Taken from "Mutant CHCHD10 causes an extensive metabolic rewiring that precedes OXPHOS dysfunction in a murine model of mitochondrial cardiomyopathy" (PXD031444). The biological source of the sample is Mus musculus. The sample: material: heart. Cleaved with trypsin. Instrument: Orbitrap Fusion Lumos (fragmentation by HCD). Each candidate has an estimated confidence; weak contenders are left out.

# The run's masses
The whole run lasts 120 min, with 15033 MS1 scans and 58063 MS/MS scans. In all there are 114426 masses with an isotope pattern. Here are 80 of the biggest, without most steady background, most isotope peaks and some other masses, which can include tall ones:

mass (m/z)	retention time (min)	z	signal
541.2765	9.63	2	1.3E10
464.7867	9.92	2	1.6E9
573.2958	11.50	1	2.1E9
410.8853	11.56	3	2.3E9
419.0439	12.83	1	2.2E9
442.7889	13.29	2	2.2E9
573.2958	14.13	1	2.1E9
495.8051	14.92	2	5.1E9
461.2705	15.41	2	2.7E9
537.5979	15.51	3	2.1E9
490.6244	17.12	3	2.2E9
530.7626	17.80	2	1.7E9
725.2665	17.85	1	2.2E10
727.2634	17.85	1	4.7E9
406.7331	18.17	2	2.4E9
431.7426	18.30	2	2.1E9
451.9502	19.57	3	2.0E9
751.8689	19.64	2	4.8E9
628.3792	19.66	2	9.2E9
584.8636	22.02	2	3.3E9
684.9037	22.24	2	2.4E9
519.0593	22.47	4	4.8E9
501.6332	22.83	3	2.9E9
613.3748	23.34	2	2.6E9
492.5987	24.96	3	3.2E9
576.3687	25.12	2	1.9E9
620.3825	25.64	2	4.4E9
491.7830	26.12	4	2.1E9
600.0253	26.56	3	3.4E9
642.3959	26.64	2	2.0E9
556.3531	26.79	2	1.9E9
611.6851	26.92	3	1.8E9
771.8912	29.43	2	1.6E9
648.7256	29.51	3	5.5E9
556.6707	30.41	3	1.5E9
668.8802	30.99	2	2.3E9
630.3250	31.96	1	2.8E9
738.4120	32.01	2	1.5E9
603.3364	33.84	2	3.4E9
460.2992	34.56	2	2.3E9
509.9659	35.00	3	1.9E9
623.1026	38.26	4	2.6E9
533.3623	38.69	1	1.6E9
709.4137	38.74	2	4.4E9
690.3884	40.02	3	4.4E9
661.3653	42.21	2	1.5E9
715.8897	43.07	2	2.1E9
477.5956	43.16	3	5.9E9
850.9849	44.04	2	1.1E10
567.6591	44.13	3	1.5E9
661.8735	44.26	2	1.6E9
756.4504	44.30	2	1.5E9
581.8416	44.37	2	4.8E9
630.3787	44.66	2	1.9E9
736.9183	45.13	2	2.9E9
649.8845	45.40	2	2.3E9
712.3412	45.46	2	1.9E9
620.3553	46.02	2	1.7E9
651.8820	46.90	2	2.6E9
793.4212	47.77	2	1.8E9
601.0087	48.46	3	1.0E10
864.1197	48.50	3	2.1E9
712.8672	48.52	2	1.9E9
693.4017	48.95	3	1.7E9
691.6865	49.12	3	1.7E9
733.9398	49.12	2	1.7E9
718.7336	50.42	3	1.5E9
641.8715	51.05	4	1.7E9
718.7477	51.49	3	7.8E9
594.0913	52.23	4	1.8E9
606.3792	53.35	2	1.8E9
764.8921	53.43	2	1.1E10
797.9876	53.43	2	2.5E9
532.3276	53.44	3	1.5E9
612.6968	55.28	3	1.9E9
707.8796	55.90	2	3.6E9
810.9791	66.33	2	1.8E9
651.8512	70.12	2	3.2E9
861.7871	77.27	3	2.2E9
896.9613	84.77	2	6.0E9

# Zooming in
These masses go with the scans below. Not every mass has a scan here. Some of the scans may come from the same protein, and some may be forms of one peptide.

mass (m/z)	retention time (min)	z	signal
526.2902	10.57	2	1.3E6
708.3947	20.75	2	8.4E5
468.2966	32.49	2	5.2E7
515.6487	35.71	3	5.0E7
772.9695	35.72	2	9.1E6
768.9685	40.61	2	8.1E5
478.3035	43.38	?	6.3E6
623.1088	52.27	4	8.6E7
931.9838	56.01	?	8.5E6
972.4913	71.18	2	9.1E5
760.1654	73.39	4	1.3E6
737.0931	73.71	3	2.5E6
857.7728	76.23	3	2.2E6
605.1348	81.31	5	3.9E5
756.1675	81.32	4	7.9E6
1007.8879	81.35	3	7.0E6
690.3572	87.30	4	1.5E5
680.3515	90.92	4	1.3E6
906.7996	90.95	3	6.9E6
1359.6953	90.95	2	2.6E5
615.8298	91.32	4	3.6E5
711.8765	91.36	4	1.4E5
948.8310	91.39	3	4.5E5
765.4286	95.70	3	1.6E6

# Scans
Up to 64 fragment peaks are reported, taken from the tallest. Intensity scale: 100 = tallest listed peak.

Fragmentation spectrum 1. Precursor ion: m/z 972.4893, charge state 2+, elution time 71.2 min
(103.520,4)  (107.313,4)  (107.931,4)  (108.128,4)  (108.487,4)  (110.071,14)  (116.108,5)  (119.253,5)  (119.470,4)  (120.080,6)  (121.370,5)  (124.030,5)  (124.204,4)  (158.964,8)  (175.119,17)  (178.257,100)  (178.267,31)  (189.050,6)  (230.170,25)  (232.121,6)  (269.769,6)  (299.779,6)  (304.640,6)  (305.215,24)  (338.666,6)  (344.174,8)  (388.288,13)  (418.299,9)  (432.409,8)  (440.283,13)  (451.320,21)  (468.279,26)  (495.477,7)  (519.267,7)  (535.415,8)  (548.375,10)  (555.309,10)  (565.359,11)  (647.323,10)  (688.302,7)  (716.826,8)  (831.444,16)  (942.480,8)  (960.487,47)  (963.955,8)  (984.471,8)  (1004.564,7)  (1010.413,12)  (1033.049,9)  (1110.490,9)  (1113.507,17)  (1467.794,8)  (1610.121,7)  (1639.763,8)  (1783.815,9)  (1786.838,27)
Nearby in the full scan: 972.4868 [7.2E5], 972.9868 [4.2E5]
Identified fragments:
  175.119 y(1) +R
  519.267 y(4) +GTW
  647.323 y(5) +Q
  831.444 y(7) +IA
  960.487 y(8) +E
  468.279 b(1) +[TMTpro]-Y
  555.309 b(2) +S
  984.471 b(5) +WQD
  1113.507 b(6) +E
  344.174 y(2)-NH3
  942.480 y(8)-H2O
  440.283 a(1)
  963.955 parent-NH3^2
  305.215 cleaved tag
Proposed sequence: [TMTpro]-YSWQDEIAQGTWR (90%)

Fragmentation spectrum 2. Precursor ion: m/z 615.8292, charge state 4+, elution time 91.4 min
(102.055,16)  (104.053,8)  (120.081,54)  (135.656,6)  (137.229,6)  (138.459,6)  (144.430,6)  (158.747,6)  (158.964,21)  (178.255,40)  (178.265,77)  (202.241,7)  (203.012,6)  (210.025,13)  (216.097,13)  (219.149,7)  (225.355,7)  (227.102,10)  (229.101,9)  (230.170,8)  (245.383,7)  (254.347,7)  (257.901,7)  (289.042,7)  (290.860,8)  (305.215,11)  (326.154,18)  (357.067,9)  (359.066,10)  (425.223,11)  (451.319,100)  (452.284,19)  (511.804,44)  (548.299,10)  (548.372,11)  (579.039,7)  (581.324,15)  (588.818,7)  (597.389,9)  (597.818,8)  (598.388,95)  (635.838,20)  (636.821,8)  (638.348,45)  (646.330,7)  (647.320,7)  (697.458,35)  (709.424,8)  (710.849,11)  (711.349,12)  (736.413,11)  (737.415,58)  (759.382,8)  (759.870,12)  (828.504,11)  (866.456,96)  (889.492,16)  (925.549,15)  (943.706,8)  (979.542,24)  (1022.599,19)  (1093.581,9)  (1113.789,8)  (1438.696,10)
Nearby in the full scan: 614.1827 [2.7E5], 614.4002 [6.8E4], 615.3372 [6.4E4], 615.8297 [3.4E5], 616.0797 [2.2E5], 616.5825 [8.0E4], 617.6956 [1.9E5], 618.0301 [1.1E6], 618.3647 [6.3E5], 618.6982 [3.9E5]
Identified fragments:
  451.319 y(1) +K[TMTpro]
  598.388 y(2) +F
  697.458 y(3) +V
  828.504 y(4) +M
  925.549 y(5) +P
  1022.599 y(6) +P
  511.804 y(6)^2
  452.284 b(1) +[TMTpro]-F
  581.324 b(2) +E
  638.348 b(3) +G
  737.415 b(4) +V
  866.456 b(5) +E
  979.542 b(6) +L
  1093.581 b(7) +N
  1438.696 b(10) +TDE
  709.424 a(4)
  216.097 int. NT
  227.102 int. EP
  229.101 int. PM
  326.154 int. PPM
  425.223 int. PPMV
  102.055 Imm-E
  104.053 Imm-M
  120.081 Imm-F
  305.215 cleaved tag
Proposed sequence: [TMTpro]-FEGVELNTDEPPMVFK[TMTpro] (99%)

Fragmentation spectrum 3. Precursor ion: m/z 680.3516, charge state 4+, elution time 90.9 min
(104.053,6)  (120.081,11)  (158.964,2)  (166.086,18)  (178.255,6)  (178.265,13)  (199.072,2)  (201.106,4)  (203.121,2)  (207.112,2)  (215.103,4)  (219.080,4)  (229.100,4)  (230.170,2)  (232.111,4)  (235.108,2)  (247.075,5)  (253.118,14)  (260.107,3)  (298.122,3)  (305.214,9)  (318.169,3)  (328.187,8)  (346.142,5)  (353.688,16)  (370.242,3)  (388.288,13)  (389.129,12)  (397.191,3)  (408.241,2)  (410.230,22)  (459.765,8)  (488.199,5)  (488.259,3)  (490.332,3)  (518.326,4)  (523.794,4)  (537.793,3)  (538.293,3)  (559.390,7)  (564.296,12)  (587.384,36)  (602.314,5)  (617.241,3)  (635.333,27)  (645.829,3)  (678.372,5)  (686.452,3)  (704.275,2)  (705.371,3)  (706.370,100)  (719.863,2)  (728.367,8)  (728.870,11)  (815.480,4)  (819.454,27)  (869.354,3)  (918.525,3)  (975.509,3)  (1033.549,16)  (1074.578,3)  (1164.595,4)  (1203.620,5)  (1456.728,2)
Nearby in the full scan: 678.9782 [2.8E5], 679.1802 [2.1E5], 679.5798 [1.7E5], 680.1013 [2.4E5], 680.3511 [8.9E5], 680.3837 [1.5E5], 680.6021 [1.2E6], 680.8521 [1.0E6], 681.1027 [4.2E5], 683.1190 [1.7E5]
Identified fragments:
  166.086 y(1) +F
  253.118 y(2) +S
  869.354 y(7)
  728.367 y(10)^2 +PGK[TMTpro]
  564.296 b(3) +[TMTpro]-SGD
  635.333 b(4) +A
  706.370 b(5) +A
  819.454 b(6) +I
  918.525 b(7) +V
  1033.549 b(8) +D
  1164.595 b(9) +M
  235.108 y(2)-H2O
  678.372 a(5)
  201.106 int. PM-CO
  215.103 int. VD
  219.080 int. DM-CO
  229.100 int. PM
  232.111 int. C[Carbamidomethyl]V-CO
  247.075 int. DM
  260.107 int. C[Carbamidomethyl]V
  328.187 int. IVD
  346.142 int. VDM
  389.129 int. PMC[Carbamidomethyl]
  488.199 int. PMC[Carbamidomethyl]V
  490.332 int. GK[TMTpro]
  587.384 int. PGK[TMTpro]
  617.241 int. PMC[Carbamidomethyl]VE
  686.452 int. VPGK[TMTpro]
  704.275 int. PMC[Carbamidomethyl]VES
  815.480 int. PGK[TMTpro]PM
  975.509 int. PGK[TMTpro]PMC[Carbamidomethyl]
  104.053 Imm-M
  120.081 Imm-F
  305.214 cleaved tag
  728.870 y(10)^2 isotope
Proposed sequence: [TMTpro]-SGDAAIVDMVPGK[TMTpro]PMC[Carbamidomethyl]VESF (99%)

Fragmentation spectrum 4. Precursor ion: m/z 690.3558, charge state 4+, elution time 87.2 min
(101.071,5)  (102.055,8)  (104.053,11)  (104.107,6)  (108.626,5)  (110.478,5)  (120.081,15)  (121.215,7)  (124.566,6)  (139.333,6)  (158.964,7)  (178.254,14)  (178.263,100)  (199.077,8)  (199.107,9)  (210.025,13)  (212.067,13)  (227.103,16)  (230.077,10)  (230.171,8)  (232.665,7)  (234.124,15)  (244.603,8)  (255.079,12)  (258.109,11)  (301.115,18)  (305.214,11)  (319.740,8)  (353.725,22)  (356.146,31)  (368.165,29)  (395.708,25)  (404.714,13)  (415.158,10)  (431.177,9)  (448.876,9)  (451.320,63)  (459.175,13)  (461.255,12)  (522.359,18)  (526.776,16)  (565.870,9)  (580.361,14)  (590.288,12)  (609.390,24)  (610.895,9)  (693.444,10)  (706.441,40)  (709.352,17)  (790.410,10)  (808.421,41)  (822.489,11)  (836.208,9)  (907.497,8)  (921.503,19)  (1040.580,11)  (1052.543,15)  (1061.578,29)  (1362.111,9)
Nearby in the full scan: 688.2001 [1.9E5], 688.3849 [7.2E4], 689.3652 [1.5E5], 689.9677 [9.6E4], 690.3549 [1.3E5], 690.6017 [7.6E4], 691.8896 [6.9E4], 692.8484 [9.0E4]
Identified fragments:
  451.320 y(1) +K[TMTpro]
  522.359 y(2) +A
  609.390 y(3) +S
  706.441 y(4) +P
  353.725 y(4)^2
  1061.578 y(7) +PEE
  709.352 b(4)
  808.421 b(5) +V
  921.503 b(6) +L
  1052.543 b(7) +M
  590.288 b(3)-H2O
  790.410 b(5)-H2O
  258.109 int. ADA
  356.146 int. PEE
  102.055 Imm-E
  104.053 Imm-M
  305.214 cleaved tag
Proposed sequence: [TMTpro]-N[Deamidated]GMTVLMMGSADALPEEPSAK[TMTpro] (85%)

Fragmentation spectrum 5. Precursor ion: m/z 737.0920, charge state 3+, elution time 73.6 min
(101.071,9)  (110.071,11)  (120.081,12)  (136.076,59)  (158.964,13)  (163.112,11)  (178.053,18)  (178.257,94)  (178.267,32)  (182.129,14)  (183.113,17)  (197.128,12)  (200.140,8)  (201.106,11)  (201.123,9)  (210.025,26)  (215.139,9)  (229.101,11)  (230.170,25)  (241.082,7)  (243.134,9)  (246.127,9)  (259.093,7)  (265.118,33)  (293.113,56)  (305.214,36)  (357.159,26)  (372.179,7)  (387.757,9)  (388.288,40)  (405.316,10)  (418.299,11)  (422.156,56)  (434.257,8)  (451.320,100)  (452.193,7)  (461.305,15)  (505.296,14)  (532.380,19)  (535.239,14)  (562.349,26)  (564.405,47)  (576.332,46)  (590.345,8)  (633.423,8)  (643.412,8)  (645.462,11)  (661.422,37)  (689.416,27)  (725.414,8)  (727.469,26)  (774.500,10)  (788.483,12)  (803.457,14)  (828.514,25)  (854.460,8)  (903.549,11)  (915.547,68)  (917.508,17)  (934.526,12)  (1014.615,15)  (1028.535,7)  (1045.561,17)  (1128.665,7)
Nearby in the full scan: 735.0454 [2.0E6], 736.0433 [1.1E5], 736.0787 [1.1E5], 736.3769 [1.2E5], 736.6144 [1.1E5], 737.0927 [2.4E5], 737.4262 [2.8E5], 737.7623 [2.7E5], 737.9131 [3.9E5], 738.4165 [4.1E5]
Identified fragments:
  451.320 y(1) +K[TMTpro]
  564.405 y(2) +I
  727.469 y(3) +Y
  828.514 y(4) +T
  915.547 y(5) +S
  1014.615 y(6) +V
  788.483 y(8)^2 +K[TMTpro]E
  293.113 b(2) +YE
  422.156 b(3) +E
  535.239 b(4) +I
  265.118 a(2)
  372.179 int. EEI
  643.412 int. VK[TMTpro]E-H2O
  645.462 int. IVK[TMTpro]
  661.422 int. VK[TMTpro]E
  774.500 int. EIVK[TMTpro]
  136.076 Imm-Y
  305.214 cleaved tag
Proposed sequence: YEEIVK[TMTpro]EVSTYIK[TMTpro] (99%)

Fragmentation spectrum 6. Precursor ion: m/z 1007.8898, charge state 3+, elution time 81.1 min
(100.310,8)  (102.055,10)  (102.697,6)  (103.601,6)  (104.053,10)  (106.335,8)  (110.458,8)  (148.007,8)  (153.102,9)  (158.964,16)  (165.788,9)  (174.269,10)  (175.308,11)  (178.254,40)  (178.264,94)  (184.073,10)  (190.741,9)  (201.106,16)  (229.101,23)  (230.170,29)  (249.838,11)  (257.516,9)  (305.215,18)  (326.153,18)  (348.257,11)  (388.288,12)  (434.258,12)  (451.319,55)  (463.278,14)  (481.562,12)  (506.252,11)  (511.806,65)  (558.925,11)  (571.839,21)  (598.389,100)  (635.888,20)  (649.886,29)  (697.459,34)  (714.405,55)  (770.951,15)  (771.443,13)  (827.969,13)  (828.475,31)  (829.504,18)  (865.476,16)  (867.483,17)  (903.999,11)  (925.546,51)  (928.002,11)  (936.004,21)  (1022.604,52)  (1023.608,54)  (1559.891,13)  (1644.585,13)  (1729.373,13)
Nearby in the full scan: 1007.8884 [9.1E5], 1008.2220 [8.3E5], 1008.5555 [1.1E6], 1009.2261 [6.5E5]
Compared with scan 2, this peptide measures about 561.36 Da heavier. Shared peaks include scan 2's y(1), y(2), y(3), y(5), y(6) and y(6)^2.
Identified fragments:
  451.319 y(1) +K[TMTpro]
  598.389 y(2) +F
  697.459 y(3) +V
  925.546 y(5) +PM
  463.278 y(5)^2
  1022.604 y(6) +P
  511.806 y(6)^2
  434.258 b(1) +[TMTpro]-E
  571.839 b(4)^2 +K[TMTpro]FE
  649.886 b(6)^2 +GV
  714.405 b(7)^2 +E
  770.951 b(8)^2 +L
  827.969 b(9)^2 +N
  936.004 b(11)^2 +TD
  201.106 int. PM-CO
  229.101 int. PM
  326.153 int. PPM
  102.055 Imm-E
  104.053 Imm-M
  305.215 cleaved tag
  1023.608 y(6) isotope
Proposed sequence: [TMTpro]-EK[TMTpro]FEGVELNTDEPPMVFK[TMTpro] (99%)

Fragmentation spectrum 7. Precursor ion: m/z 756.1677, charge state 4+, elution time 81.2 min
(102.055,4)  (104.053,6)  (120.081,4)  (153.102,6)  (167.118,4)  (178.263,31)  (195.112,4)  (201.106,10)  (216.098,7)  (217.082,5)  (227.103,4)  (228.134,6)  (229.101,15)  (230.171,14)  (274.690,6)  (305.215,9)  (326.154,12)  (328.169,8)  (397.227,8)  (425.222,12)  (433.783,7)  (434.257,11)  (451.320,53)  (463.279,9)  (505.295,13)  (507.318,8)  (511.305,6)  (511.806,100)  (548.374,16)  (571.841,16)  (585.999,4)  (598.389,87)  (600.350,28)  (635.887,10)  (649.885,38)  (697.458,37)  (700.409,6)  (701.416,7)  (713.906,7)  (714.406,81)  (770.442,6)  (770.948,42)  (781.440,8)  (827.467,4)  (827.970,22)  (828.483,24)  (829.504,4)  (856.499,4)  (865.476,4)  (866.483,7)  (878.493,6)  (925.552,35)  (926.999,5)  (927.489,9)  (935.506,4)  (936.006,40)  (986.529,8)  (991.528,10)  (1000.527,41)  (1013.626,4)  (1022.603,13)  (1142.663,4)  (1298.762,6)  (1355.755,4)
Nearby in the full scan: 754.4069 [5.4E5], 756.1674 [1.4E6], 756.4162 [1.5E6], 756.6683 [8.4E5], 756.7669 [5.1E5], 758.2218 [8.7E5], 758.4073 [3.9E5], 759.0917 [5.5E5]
The same neutral mass as scan 6, at another charge and at about the same time. Recurring here: that scan's b(11)^2, y(1), y(2), y(3), y(5), y(5)^2, y(6) and y(6)^2.
Identified fragments:
  451.320 y(1) +K[TMTpro]
  598.389 y(2) +F
  697.458 y(3) +V
  925.552 y(5) +PM
  463.279 y(5)^2
  1022.603 y(6) +P
  511.806 y(6)^2
  434.257 b(1) +[TMTpro]-E
  433.783 b(2)^2 +K[TMTpro]
  1013.626 b(3) +F
  507.318 b(3)^2
  1142.663 b(4) +E
  571.841 b(4)^2
  600.350 b(5)^2 +G
  1298.762 b(6) +V
  649.885 b(6)^2
  714.406 b(7)^2 +E
  770.948 b(8)^2 +L
  827.970 b(9)^2 +N
  878.493 b(10)^2 +T
  936.006 b(11)^2 +D
  1000.527 b(12)^2 +E
  926.999 b(11)-H2O^2
  927.489 b(11)-NH3^2
  991.528 b(12)-H2O^2
  167.118 int. PP-CO
  195.112 int. PP
  201.106 int. PM-CO
  216.098 int. NT
  217.082 int. TD
  227.103 int. EP
  228.134 int. LN
  229.101 int. PM
  326.154 int. PPM
  328.169 int. PMV
  425.222 int. PPMV
  102.055 Imm-E
  104.053 Imm-M
  120.081 Imm-F
  305.215 cleaved tag
Proposed sequence: [TMTpro]-EK[TMTpro]FEGVELNTDEPPMVFK[TMTpro] (99%)

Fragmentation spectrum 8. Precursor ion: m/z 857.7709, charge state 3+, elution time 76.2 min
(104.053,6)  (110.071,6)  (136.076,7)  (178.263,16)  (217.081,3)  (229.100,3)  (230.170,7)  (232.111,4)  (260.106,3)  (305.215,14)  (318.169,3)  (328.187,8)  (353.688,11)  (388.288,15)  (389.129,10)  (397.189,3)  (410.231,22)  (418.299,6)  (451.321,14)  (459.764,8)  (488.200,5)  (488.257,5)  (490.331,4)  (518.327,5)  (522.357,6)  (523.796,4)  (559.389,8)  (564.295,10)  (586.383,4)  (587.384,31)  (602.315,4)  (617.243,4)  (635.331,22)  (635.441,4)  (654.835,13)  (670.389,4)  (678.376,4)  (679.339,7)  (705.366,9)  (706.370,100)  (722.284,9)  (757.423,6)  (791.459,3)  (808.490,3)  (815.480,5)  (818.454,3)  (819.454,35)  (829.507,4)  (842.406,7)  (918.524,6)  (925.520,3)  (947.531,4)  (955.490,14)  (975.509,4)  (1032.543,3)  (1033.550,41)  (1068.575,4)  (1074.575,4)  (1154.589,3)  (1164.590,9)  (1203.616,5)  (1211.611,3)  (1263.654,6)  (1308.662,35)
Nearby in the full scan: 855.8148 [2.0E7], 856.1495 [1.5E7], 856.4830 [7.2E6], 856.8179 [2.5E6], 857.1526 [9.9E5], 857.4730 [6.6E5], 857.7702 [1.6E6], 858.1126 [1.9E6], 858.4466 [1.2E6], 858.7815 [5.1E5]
Against scan 3, this peptide measures about 147.09 Da lighter. Shared peaks include scan 3's b(3), b(4), b(5), b(6), b(7), b(8) and b(9). Shifted by that mass, divided by the ion's charge: scan 3's y(7) to 722.284 (y(6) here), y(10)^2 to 654.835 (y(9)^2 here).
Identified fragments:
  722.284 y(6)
  1154.589 y(7) +K[TMTpro]
  1211.611 y(8) +G
  1308.662 y(9) +P
  654.835 y(9)^2
  564.295 b(3) +[TMTpro]-SGD
  635.331 b(4) +A
  706.370 b(5) +A
  819.454 b(6) +I
  918.524 b(7) +V
  1033.550 b(8) +D
  1164.590 b(9) +M
  1263.654 b(10) +V
  925.520 b(13)^2 +PGK[TMTpro]
  217.081 y(2)-H2O
  678.376 a(5)
  791.459 a(6)
  229.100 int. PM
  232.111 int. C[Carbamidomethyl]V-CO
  260.106 int. C[Carbamidomethyl]V
  328.187 int. IVD
  389.129 int. PMC[Carbamidomethyl]
  488.200 int. PMC[Carbamidomethyl]V
  490.331 int. GK[TMTpro]
  587.384 int. PGK[TMTpro]
  617.243 int. PMC[Carbamidomethyl]VE
  815.480 int. PGK[TMTpro]PM
  975.509 int. PGK[TMTpro]PMC[Carbamidomethyl]
  104.053 Imm-M
  305.215 cleaved tag
Proposed sequence: [TMTpro]-SGDAAIVDMVPGK[TMTpro]PMC[Carbamidomethyl]VES (90%)

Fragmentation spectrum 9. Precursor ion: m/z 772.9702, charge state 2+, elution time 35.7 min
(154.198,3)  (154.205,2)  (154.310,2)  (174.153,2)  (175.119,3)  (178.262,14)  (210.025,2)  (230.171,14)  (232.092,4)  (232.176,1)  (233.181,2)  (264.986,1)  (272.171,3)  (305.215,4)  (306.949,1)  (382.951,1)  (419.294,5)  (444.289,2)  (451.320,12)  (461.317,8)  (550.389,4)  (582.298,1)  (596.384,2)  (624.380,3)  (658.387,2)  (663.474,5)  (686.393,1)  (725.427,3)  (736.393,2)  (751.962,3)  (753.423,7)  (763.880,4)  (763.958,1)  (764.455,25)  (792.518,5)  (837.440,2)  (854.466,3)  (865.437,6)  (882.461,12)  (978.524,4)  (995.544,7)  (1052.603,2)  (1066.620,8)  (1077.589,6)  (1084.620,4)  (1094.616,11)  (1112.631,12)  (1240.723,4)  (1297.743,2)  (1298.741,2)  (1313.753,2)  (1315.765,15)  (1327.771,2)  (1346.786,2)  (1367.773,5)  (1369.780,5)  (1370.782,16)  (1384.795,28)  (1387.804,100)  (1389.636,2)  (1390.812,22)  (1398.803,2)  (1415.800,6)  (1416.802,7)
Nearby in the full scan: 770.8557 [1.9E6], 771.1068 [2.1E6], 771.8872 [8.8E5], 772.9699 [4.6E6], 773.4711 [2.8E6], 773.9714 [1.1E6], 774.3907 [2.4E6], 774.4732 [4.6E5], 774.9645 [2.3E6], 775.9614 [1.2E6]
Identified fragments:
  451.320 y(1) +K[TMTpro]
  550.389 y(2) +V
  663.474 y(3) +I
  792.518 y(4) +E
  1084.620 y(6) +YE
  461.317 b(1) +[TMTpro]-R
  624.380 b(2) +Y
  753.423 b(3) +E
  882.461 b(4) +E
  995.544 b(5) +I
  1094.616 b(6) +V
  1066.620 y(6)-H2O
  736.393 b(3)-NH3
  865.437 b(4)-NH3
  978.524 b(5)-NH3
  1077.589 b(6)-NH3
  596.384 a(2)
  725.427 a(3)
  854.466 a(4)
  763.958 parent-H2O^2
  764.455 parent-NH3^2
  305.215 cleaved tag
Proposed sequence: [TMTpro]-RYEEIVK[TMTpro] (99%)

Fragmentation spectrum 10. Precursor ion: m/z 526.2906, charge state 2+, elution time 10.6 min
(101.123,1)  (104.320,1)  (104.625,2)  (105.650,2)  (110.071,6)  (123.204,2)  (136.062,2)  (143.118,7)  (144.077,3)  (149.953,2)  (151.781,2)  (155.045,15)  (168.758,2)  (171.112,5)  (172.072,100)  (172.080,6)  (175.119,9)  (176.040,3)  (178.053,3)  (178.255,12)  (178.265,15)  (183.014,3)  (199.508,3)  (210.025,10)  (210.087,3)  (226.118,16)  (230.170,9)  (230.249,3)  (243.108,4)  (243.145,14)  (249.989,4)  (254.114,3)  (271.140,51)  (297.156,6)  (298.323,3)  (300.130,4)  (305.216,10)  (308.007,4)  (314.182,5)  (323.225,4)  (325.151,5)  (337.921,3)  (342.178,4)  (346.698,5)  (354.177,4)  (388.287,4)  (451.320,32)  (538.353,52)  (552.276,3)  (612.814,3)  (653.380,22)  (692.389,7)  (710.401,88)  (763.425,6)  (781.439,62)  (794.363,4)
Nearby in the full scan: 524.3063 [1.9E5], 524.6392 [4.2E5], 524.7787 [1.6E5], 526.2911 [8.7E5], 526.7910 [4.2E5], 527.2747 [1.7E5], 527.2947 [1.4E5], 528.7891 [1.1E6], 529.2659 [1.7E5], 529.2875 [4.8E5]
Identified fragments:
  451.320 y(1) +K[TMTpro]
  538.353 y(2) +S
  653.380 y(3) +D
  710.401 y(4) +G
  781.439 y(5) +A
  172.072 b(2) +GN
  271.140 b(3) +V
  342.178 b(4) +A
  692.389 y(4)-H2O
  346.698 y(4)-H2O^2
  763.425 y(5)-H2O
  155.045 b(2)-NH3
  254.114 b(3)-NH3
  325.151 b(4)-NH3
  144.077 a(2)
  243.145 a(3)
  314.182 a(4)
  143.118 int. VA-CO
  171.112 int. VA
  305.216 cleaved tag
Proposed sequence: GNVAGDSK[TMTpro] (99%)

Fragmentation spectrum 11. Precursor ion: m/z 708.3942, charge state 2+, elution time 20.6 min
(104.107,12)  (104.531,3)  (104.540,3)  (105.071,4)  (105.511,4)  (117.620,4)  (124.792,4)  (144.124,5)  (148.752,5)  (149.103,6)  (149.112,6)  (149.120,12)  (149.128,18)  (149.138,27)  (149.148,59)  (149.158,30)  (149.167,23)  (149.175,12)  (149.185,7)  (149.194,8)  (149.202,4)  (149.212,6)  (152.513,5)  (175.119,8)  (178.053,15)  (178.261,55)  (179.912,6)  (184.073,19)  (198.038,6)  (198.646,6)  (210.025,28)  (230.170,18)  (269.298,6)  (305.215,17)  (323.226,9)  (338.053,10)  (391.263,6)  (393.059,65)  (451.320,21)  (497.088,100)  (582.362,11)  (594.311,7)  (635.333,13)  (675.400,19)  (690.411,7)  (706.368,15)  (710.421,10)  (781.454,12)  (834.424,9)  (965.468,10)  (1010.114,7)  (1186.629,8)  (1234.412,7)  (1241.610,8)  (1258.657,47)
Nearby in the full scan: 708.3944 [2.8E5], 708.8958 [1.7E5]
Identified fragments:
  451.320 y(1) +K[TMTpro]
  582.362 y(2) +M
  710.421 y(3) +Q
  781.454 y(4) +A
  635.333 b(3) +[TMTpro]-NTD
  706.368 b(4) +A
  834.424 b(5) +Q
  965.468 b(6) +M
  391.263 a(1)
  305.215 cleaved tag
Proposed sequence: [TMTpro]-NTDAQMK[TMTpro] (90%)

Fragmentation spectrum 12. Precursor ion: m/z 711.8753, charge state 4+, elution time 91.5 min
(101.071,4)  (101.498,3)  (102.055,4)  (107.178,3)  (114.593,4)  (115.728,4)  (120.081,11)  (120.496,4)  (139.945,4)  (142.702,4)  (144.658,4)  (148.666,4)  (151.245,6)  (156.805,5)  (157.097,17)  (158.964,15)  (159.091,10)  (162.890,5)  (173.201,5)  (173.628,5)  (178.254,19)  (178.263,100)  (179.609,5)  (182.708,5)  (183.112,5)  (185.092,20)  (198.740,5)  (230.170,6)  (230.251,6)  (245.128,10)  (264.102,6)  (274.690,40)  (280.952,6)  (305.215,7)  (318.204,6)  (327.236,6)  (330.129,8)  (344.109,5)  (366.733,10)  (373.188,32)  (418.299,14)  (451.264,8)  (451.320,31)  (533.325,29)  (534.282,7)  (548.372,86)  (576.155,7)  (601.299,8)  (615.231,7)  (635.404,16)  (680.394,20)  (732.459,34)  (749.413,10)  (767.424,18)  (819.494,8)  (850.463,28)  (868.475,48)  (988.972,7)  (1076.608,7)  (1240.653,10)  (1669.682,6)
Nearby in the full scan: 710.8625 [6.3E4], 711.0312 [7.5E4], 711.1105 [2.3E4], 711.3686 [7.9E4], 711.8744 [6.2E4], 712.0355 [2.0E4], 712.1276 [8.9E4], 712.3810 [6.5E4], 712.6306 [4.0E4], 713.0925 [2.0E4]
Identified fragments:
  451.320 y(1) +K[TMTpro]
  548.372 y(2) +P
  274.690 y(2)^2
  635.404 y(3) +S
  318.204 y(3)^2
  732.459 y(4) +P
  366.733 y(4)^2
  819.494 y(5) +S
  418.299 b(1) +[TMTpro]-I
  533.325 b(2) +D
  680.394 b(3) +F
  767.424 b(4) +S
  868.475 b(5) +T
  1240.653 b(8) +PFQ
  451.264 y(6)-NH3^2
  749.413 b(4)-H2O
  850.463 b(5)-H2O
  157.097 int. SP-CO
  185.092 int. SP
  245.128 int. PF
  330.129 int. VDD
  373.188 int. PFQ
  601.299 int. PFQVE
  101.071 Imm-Q
  102.055 Imm-E
  120.081 Imm-F
  305.215 cleaved tag
Proposed sequence: [TMTpro]-IDFSTPFQVEEVDDVSPSPK[TMTpro] (99%)

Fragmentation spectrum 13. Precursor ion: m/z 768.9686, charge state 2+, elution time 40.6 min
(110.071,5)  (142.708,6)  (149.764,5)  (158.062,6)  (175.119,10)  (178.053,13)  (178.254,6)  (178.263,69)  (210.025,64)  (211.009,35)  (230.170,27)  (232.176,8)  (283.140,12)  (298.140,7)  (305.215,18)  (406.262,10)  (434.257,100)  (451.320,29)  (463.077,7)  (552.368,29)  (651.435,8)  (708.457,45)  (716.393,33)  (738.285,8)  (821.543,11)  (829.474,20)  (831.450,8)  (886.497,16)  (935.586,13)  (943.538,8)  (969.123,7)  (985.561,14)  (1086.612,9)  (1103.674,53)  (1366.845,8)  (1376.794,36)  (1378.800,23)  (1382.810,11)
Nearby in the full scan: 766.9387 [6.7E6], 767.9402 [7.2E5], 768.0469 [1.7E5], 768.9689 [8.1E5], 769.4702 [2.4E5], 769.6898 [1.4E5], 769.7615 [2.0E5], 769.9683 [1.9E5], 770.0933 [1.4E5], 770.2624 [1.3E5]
Identified fragments:
  451.320 y(1) +K[TMTpro]
  552.368 y(2) +T
  651.435 y(3) +V
  708.457 y(4) +G
  821.543 y(5) +I
  935.586 y(6) +N
  1103.674 y(8) +PA
  434.257 b(1) +[TMTpro]-E
  716.393 b(4) +PAN
  829.474 b(5) +I
  886.497 b(6) +G
  985.561 b(7) +V
  1086.612 b(8) +T
  406.262 a(1)
  283.140 int. PAN
  305.215 cleaved tag
Proposed sequence: [TMTpro]-EPANIGVTK[TMTpro] (99%)

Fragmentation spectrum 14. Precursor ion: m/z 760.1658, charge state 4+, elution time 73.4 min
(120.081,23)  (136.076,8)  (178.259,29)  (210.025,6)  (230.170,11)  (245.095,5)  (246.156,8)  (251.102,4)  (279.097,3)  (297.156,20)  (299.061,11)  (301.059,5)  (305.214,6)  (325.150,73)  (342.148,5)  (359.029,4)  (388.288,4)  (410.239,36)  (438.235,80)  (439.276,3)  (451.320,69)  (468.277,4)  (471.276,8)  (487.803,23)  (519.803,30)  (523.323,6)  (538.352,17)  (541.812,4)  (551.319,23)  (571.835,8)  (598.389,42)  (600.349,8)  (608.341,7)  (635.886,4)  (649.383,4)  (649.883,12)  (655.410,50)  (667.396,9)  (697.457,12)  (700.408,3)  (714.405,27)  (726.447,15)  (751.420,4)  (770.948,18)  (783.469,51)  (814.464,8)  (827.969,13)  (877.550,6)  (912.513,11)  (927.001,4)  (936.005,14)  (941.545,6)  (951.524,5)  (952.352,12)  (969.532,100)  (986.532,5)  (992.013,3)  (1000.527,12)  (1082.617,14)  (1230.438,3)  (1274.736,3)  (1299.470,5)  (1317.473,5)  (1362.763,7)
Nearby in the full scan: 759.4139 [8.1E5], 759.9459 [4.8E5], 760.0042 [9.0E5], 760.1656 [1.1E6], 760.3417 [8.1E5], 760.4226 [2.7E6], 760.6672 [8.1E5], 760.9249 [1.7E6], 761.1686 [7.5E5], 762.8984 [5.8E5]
Compared with scan 6, this peptide measures about 15.99 Da heavier. Recurring here: that scan's b(6)^2, b(7)^2, b(8)^2, b(9)^2, b(11)^2, y(1), y(2) and y(3). Moved by the same mass, divided by the ion's charge: that scan's y(5) to 941.545, y(5)^2 to 471.276, y(6)^2 to 519.803.
Identified fragments:
  451.320 y(1) +K[TMTpro]
  598.389 y(2) +F
  697.457 y(3) +V
  941.545 y(5) +PM[Oxidation]
  471.276 y(5)^2
  519.803 y(6)^2 +P
  571.835 b(4)^2
  600.349 b(5)^2 +G
  649.883 b(6)^2 +V
  714.405 b(7)^2 +E
  770.948 b(8)^2 +L
  827.969 b(9)^2 +N
  936.005 b(11)^2 +TD
  1000.527 b(12)^2 +E
  877.550 y(5)-CH4SO
  439.276 y(5)-CH4SO^2
  487.803 y(6)-CH4SO^2
  927.001 b(11)-H2O^2
  992.013 b(12)-NH3^2
  342.148 int. PPM[Oxidation]
  120.081 Imm-F
  305.214 cleaved tag
Proposed sequence: [TMTpro]-EK[TMTpro]FEGVELNTDEPPM[Oxidation]VFK[TMTpro] (99%)

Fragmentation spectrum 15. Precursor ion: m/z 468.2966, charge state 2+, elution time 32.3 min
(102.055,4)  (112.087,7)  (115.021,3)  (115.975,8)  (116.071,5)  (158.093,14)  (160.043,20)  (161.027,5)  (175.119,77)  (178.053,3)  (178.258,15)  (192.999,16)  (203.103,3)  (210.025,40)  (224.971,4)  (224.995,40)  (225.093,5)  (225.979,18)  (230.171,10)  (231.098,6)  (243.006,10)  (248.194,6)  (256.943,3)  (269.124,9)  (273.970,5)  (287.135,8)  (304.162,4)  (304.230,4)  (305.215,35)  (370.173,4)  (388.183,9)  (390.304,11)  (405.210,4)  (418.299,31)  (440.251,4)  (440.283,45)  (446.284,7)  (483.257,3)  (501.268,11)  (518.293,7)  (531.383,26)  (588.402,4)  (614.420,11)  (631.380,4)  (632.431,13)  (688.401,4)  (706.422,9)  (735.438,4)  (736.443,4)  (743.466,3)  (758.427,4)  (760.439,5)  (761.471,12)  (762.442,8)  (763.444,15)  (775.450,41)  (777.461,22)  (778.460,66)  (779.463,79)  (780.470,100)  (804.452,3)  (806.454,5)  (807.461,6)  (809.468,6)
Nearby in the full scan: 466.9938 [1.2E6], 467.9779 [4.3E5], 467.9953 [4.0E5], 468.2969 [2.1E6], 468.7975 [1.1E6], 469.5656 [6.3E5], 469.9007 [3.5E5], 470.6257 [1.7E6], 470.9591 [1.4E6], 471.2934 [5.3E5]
Identified fragments: nothing assigned
Proposed sequence: unidentified

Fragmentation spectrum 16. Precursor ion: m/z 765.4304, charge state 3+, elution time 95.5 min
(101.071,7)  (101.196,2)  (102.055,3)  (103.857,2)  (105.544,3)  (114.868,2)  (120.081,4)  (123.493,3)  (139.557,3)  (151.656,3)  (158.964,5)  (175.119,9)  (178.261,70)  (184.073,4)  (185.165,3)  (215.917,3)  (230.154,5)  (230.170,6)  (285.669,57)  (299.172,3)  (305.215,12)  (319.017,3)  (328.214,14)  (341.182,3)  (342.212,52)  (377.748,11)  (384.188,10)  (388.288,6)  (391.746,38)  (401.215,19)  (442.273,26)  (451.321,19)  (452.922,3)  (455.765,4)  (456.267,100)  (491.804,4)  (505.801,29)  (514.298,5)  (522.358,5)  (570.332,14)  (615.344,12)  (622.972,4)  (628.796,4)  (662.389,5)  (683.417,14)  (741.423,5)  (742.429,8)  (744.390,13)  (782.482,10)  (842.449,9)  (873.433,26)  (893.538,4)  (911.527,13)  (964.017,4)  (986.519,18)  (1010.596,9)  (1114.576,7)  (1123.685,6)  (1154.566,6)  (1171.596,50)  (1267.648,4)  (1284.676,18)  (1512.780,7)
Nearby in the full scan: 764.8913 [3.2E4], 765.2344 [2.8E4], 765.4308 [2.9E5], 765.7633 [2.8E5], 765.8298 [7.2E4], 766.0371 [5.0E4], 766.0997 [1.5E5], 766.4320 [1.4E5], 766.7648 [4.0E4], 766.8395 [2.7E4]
Identified fragments:
  175.119 y(1) +R
  401.215 y(3) +PE
  514.298 y(4) +L
  615.344 y(5) +T
  744.390 y(6) +E
  873.433 y(7) +E
  986.519 y(8) +L
  1114.576 y(9) +Q
  1171.596 y(10) +G
  1284.676 y(11) +I
  1512.780 y(13) +EV
  442.273 b(1) +[TMTpro]-H
  570.332 b(2) +Q
  285.669 b(2)^2
  683.417 b(3) +L
  342.212 b(3)^2
  782.482 b(4) +V
  391.746 b(4)^2
  911.527 b(5) +E
  456.267 b(5)^2
  1010.596 b(6) +V
  505.801 b(6)^2
  1123.685 b(7) +I
  384.188 y(3)-NH3
  299.172 y(5)-H2O^2
  1154.566 y(10)-NH3
  1267.648 y(11)-NH3
  101.071 Imm-Q
  102.055 Imm-E
  305.215 cleaved tag
Proposed sequence: [TMTpro]-HQLVEVIGQLEETLPER (99%)

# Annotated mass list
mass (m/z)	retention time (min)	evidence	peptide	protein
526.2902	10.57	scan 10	GNVAGDSK[TMTpro]	Eef1a1
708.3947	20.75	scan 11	[TMTpro]-NTDAQMK[TMTpro]	Synm
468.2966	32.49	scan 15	unknown	-
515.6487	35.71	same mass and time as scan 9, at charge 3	[TMTpro]-RYEEIVK[TMTpro]	Eef1a1
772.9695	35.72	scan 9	[TMTpro]-RYEEIVK[TMTpro]	Eef1a1
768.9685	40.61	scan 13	[TMTpro]-EPANIGVTK[TMTpro]	Tppp3
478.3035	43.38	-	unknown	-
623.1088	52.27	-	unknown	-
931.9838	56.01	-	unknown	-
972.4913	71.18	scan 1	[TMTpro]-YSWQDEIAQGTWR	Synm
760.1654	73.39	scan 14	[TMTpro]-EK[TMTpro]FEGVELNTDEPPM[Oxidation]VFK[TMTpro]	Usp14
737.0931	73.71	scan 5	YEEIVK[TMTpro]EVSTYIK[TMTpro]	Eef1a1
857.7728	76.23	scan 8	[TMTpro]-SGDAAIVDMVPGK[TMTpro]PMC[Carbamidomethyl]VES	Eef1a1
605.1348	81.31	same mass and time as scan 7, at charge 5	[TMTpro]-EK[TMTpro]FEGVELNTDEPPMVFK[TMTpro]	Usp14
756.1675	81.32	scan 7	[TMTpro]-EK[TMTpro]FEGVELNTDEPPMVFK[TMTpro]	Usp14
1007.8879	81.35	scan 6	[TMTpro]-EK[TMTpro]FEGVELNTDEPPMVFK[TMTpro]	Usp14
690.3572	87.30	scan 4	[TMTpro]-N[Deamidated]GMTVLMMGSADALPEEPSAK[TMTpro]	Usp14
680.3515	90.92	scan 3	[TMTpro]-SGDAAIVDMVPGK[TMTpro]PMC[Carbamidomethyl]VESF	Eef1a1
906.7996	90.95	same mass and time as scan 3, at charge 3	[TMTpro]-SGDAAIVDMVPGK[TMTpro]PMC[Carbamidomethyl]VESF	Eef1a1
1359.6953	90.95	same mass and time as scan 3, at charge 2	[TMTpro]-SGDAAIVDMVPGK[TMTpro]PMC[Carbamidomethyl]VESF	Eef1a1
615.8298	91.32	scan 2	[TMTpro]-FEGVELNTDEPPMVFK[TMTpro]	Usp14
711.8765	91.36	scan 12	[TMTpro]-IDFSTPFQVEEVDDVSPSPK[TMTpro]	Synm
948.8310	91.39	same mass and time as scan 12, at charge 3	[TMTpro]-IDFSTPFQVEEVDDVSPSPK[TMTpro]	Synm
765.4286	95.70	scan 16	[TMTpro]-HQLVEVIGQLEETLPER	Synm

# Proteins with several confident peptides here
- Scans 1, 11, 12 and 16: 4 peptides of Synemin (Synm, Q70IV5). These scans cover residues 438-444, 763-782, 864-876 and 947-963 of its 1561 residues.
- Scans 2, 4, 6, 7 and 14: 3 peptides of Ubiquitin carboxyl-terminal hydrolase 14 (Usp14, Q9JMA1). These scans cover residues 13-30 and 65-85 of its 493 residues.
- Scans 3, 5, 8, 9 and 10: 5 peptides of Elongation factor 1-alpha 1 (Eef1a1, P10126). These scans cover residues 166-179, 323-330 and 396-415 of its 462 residues.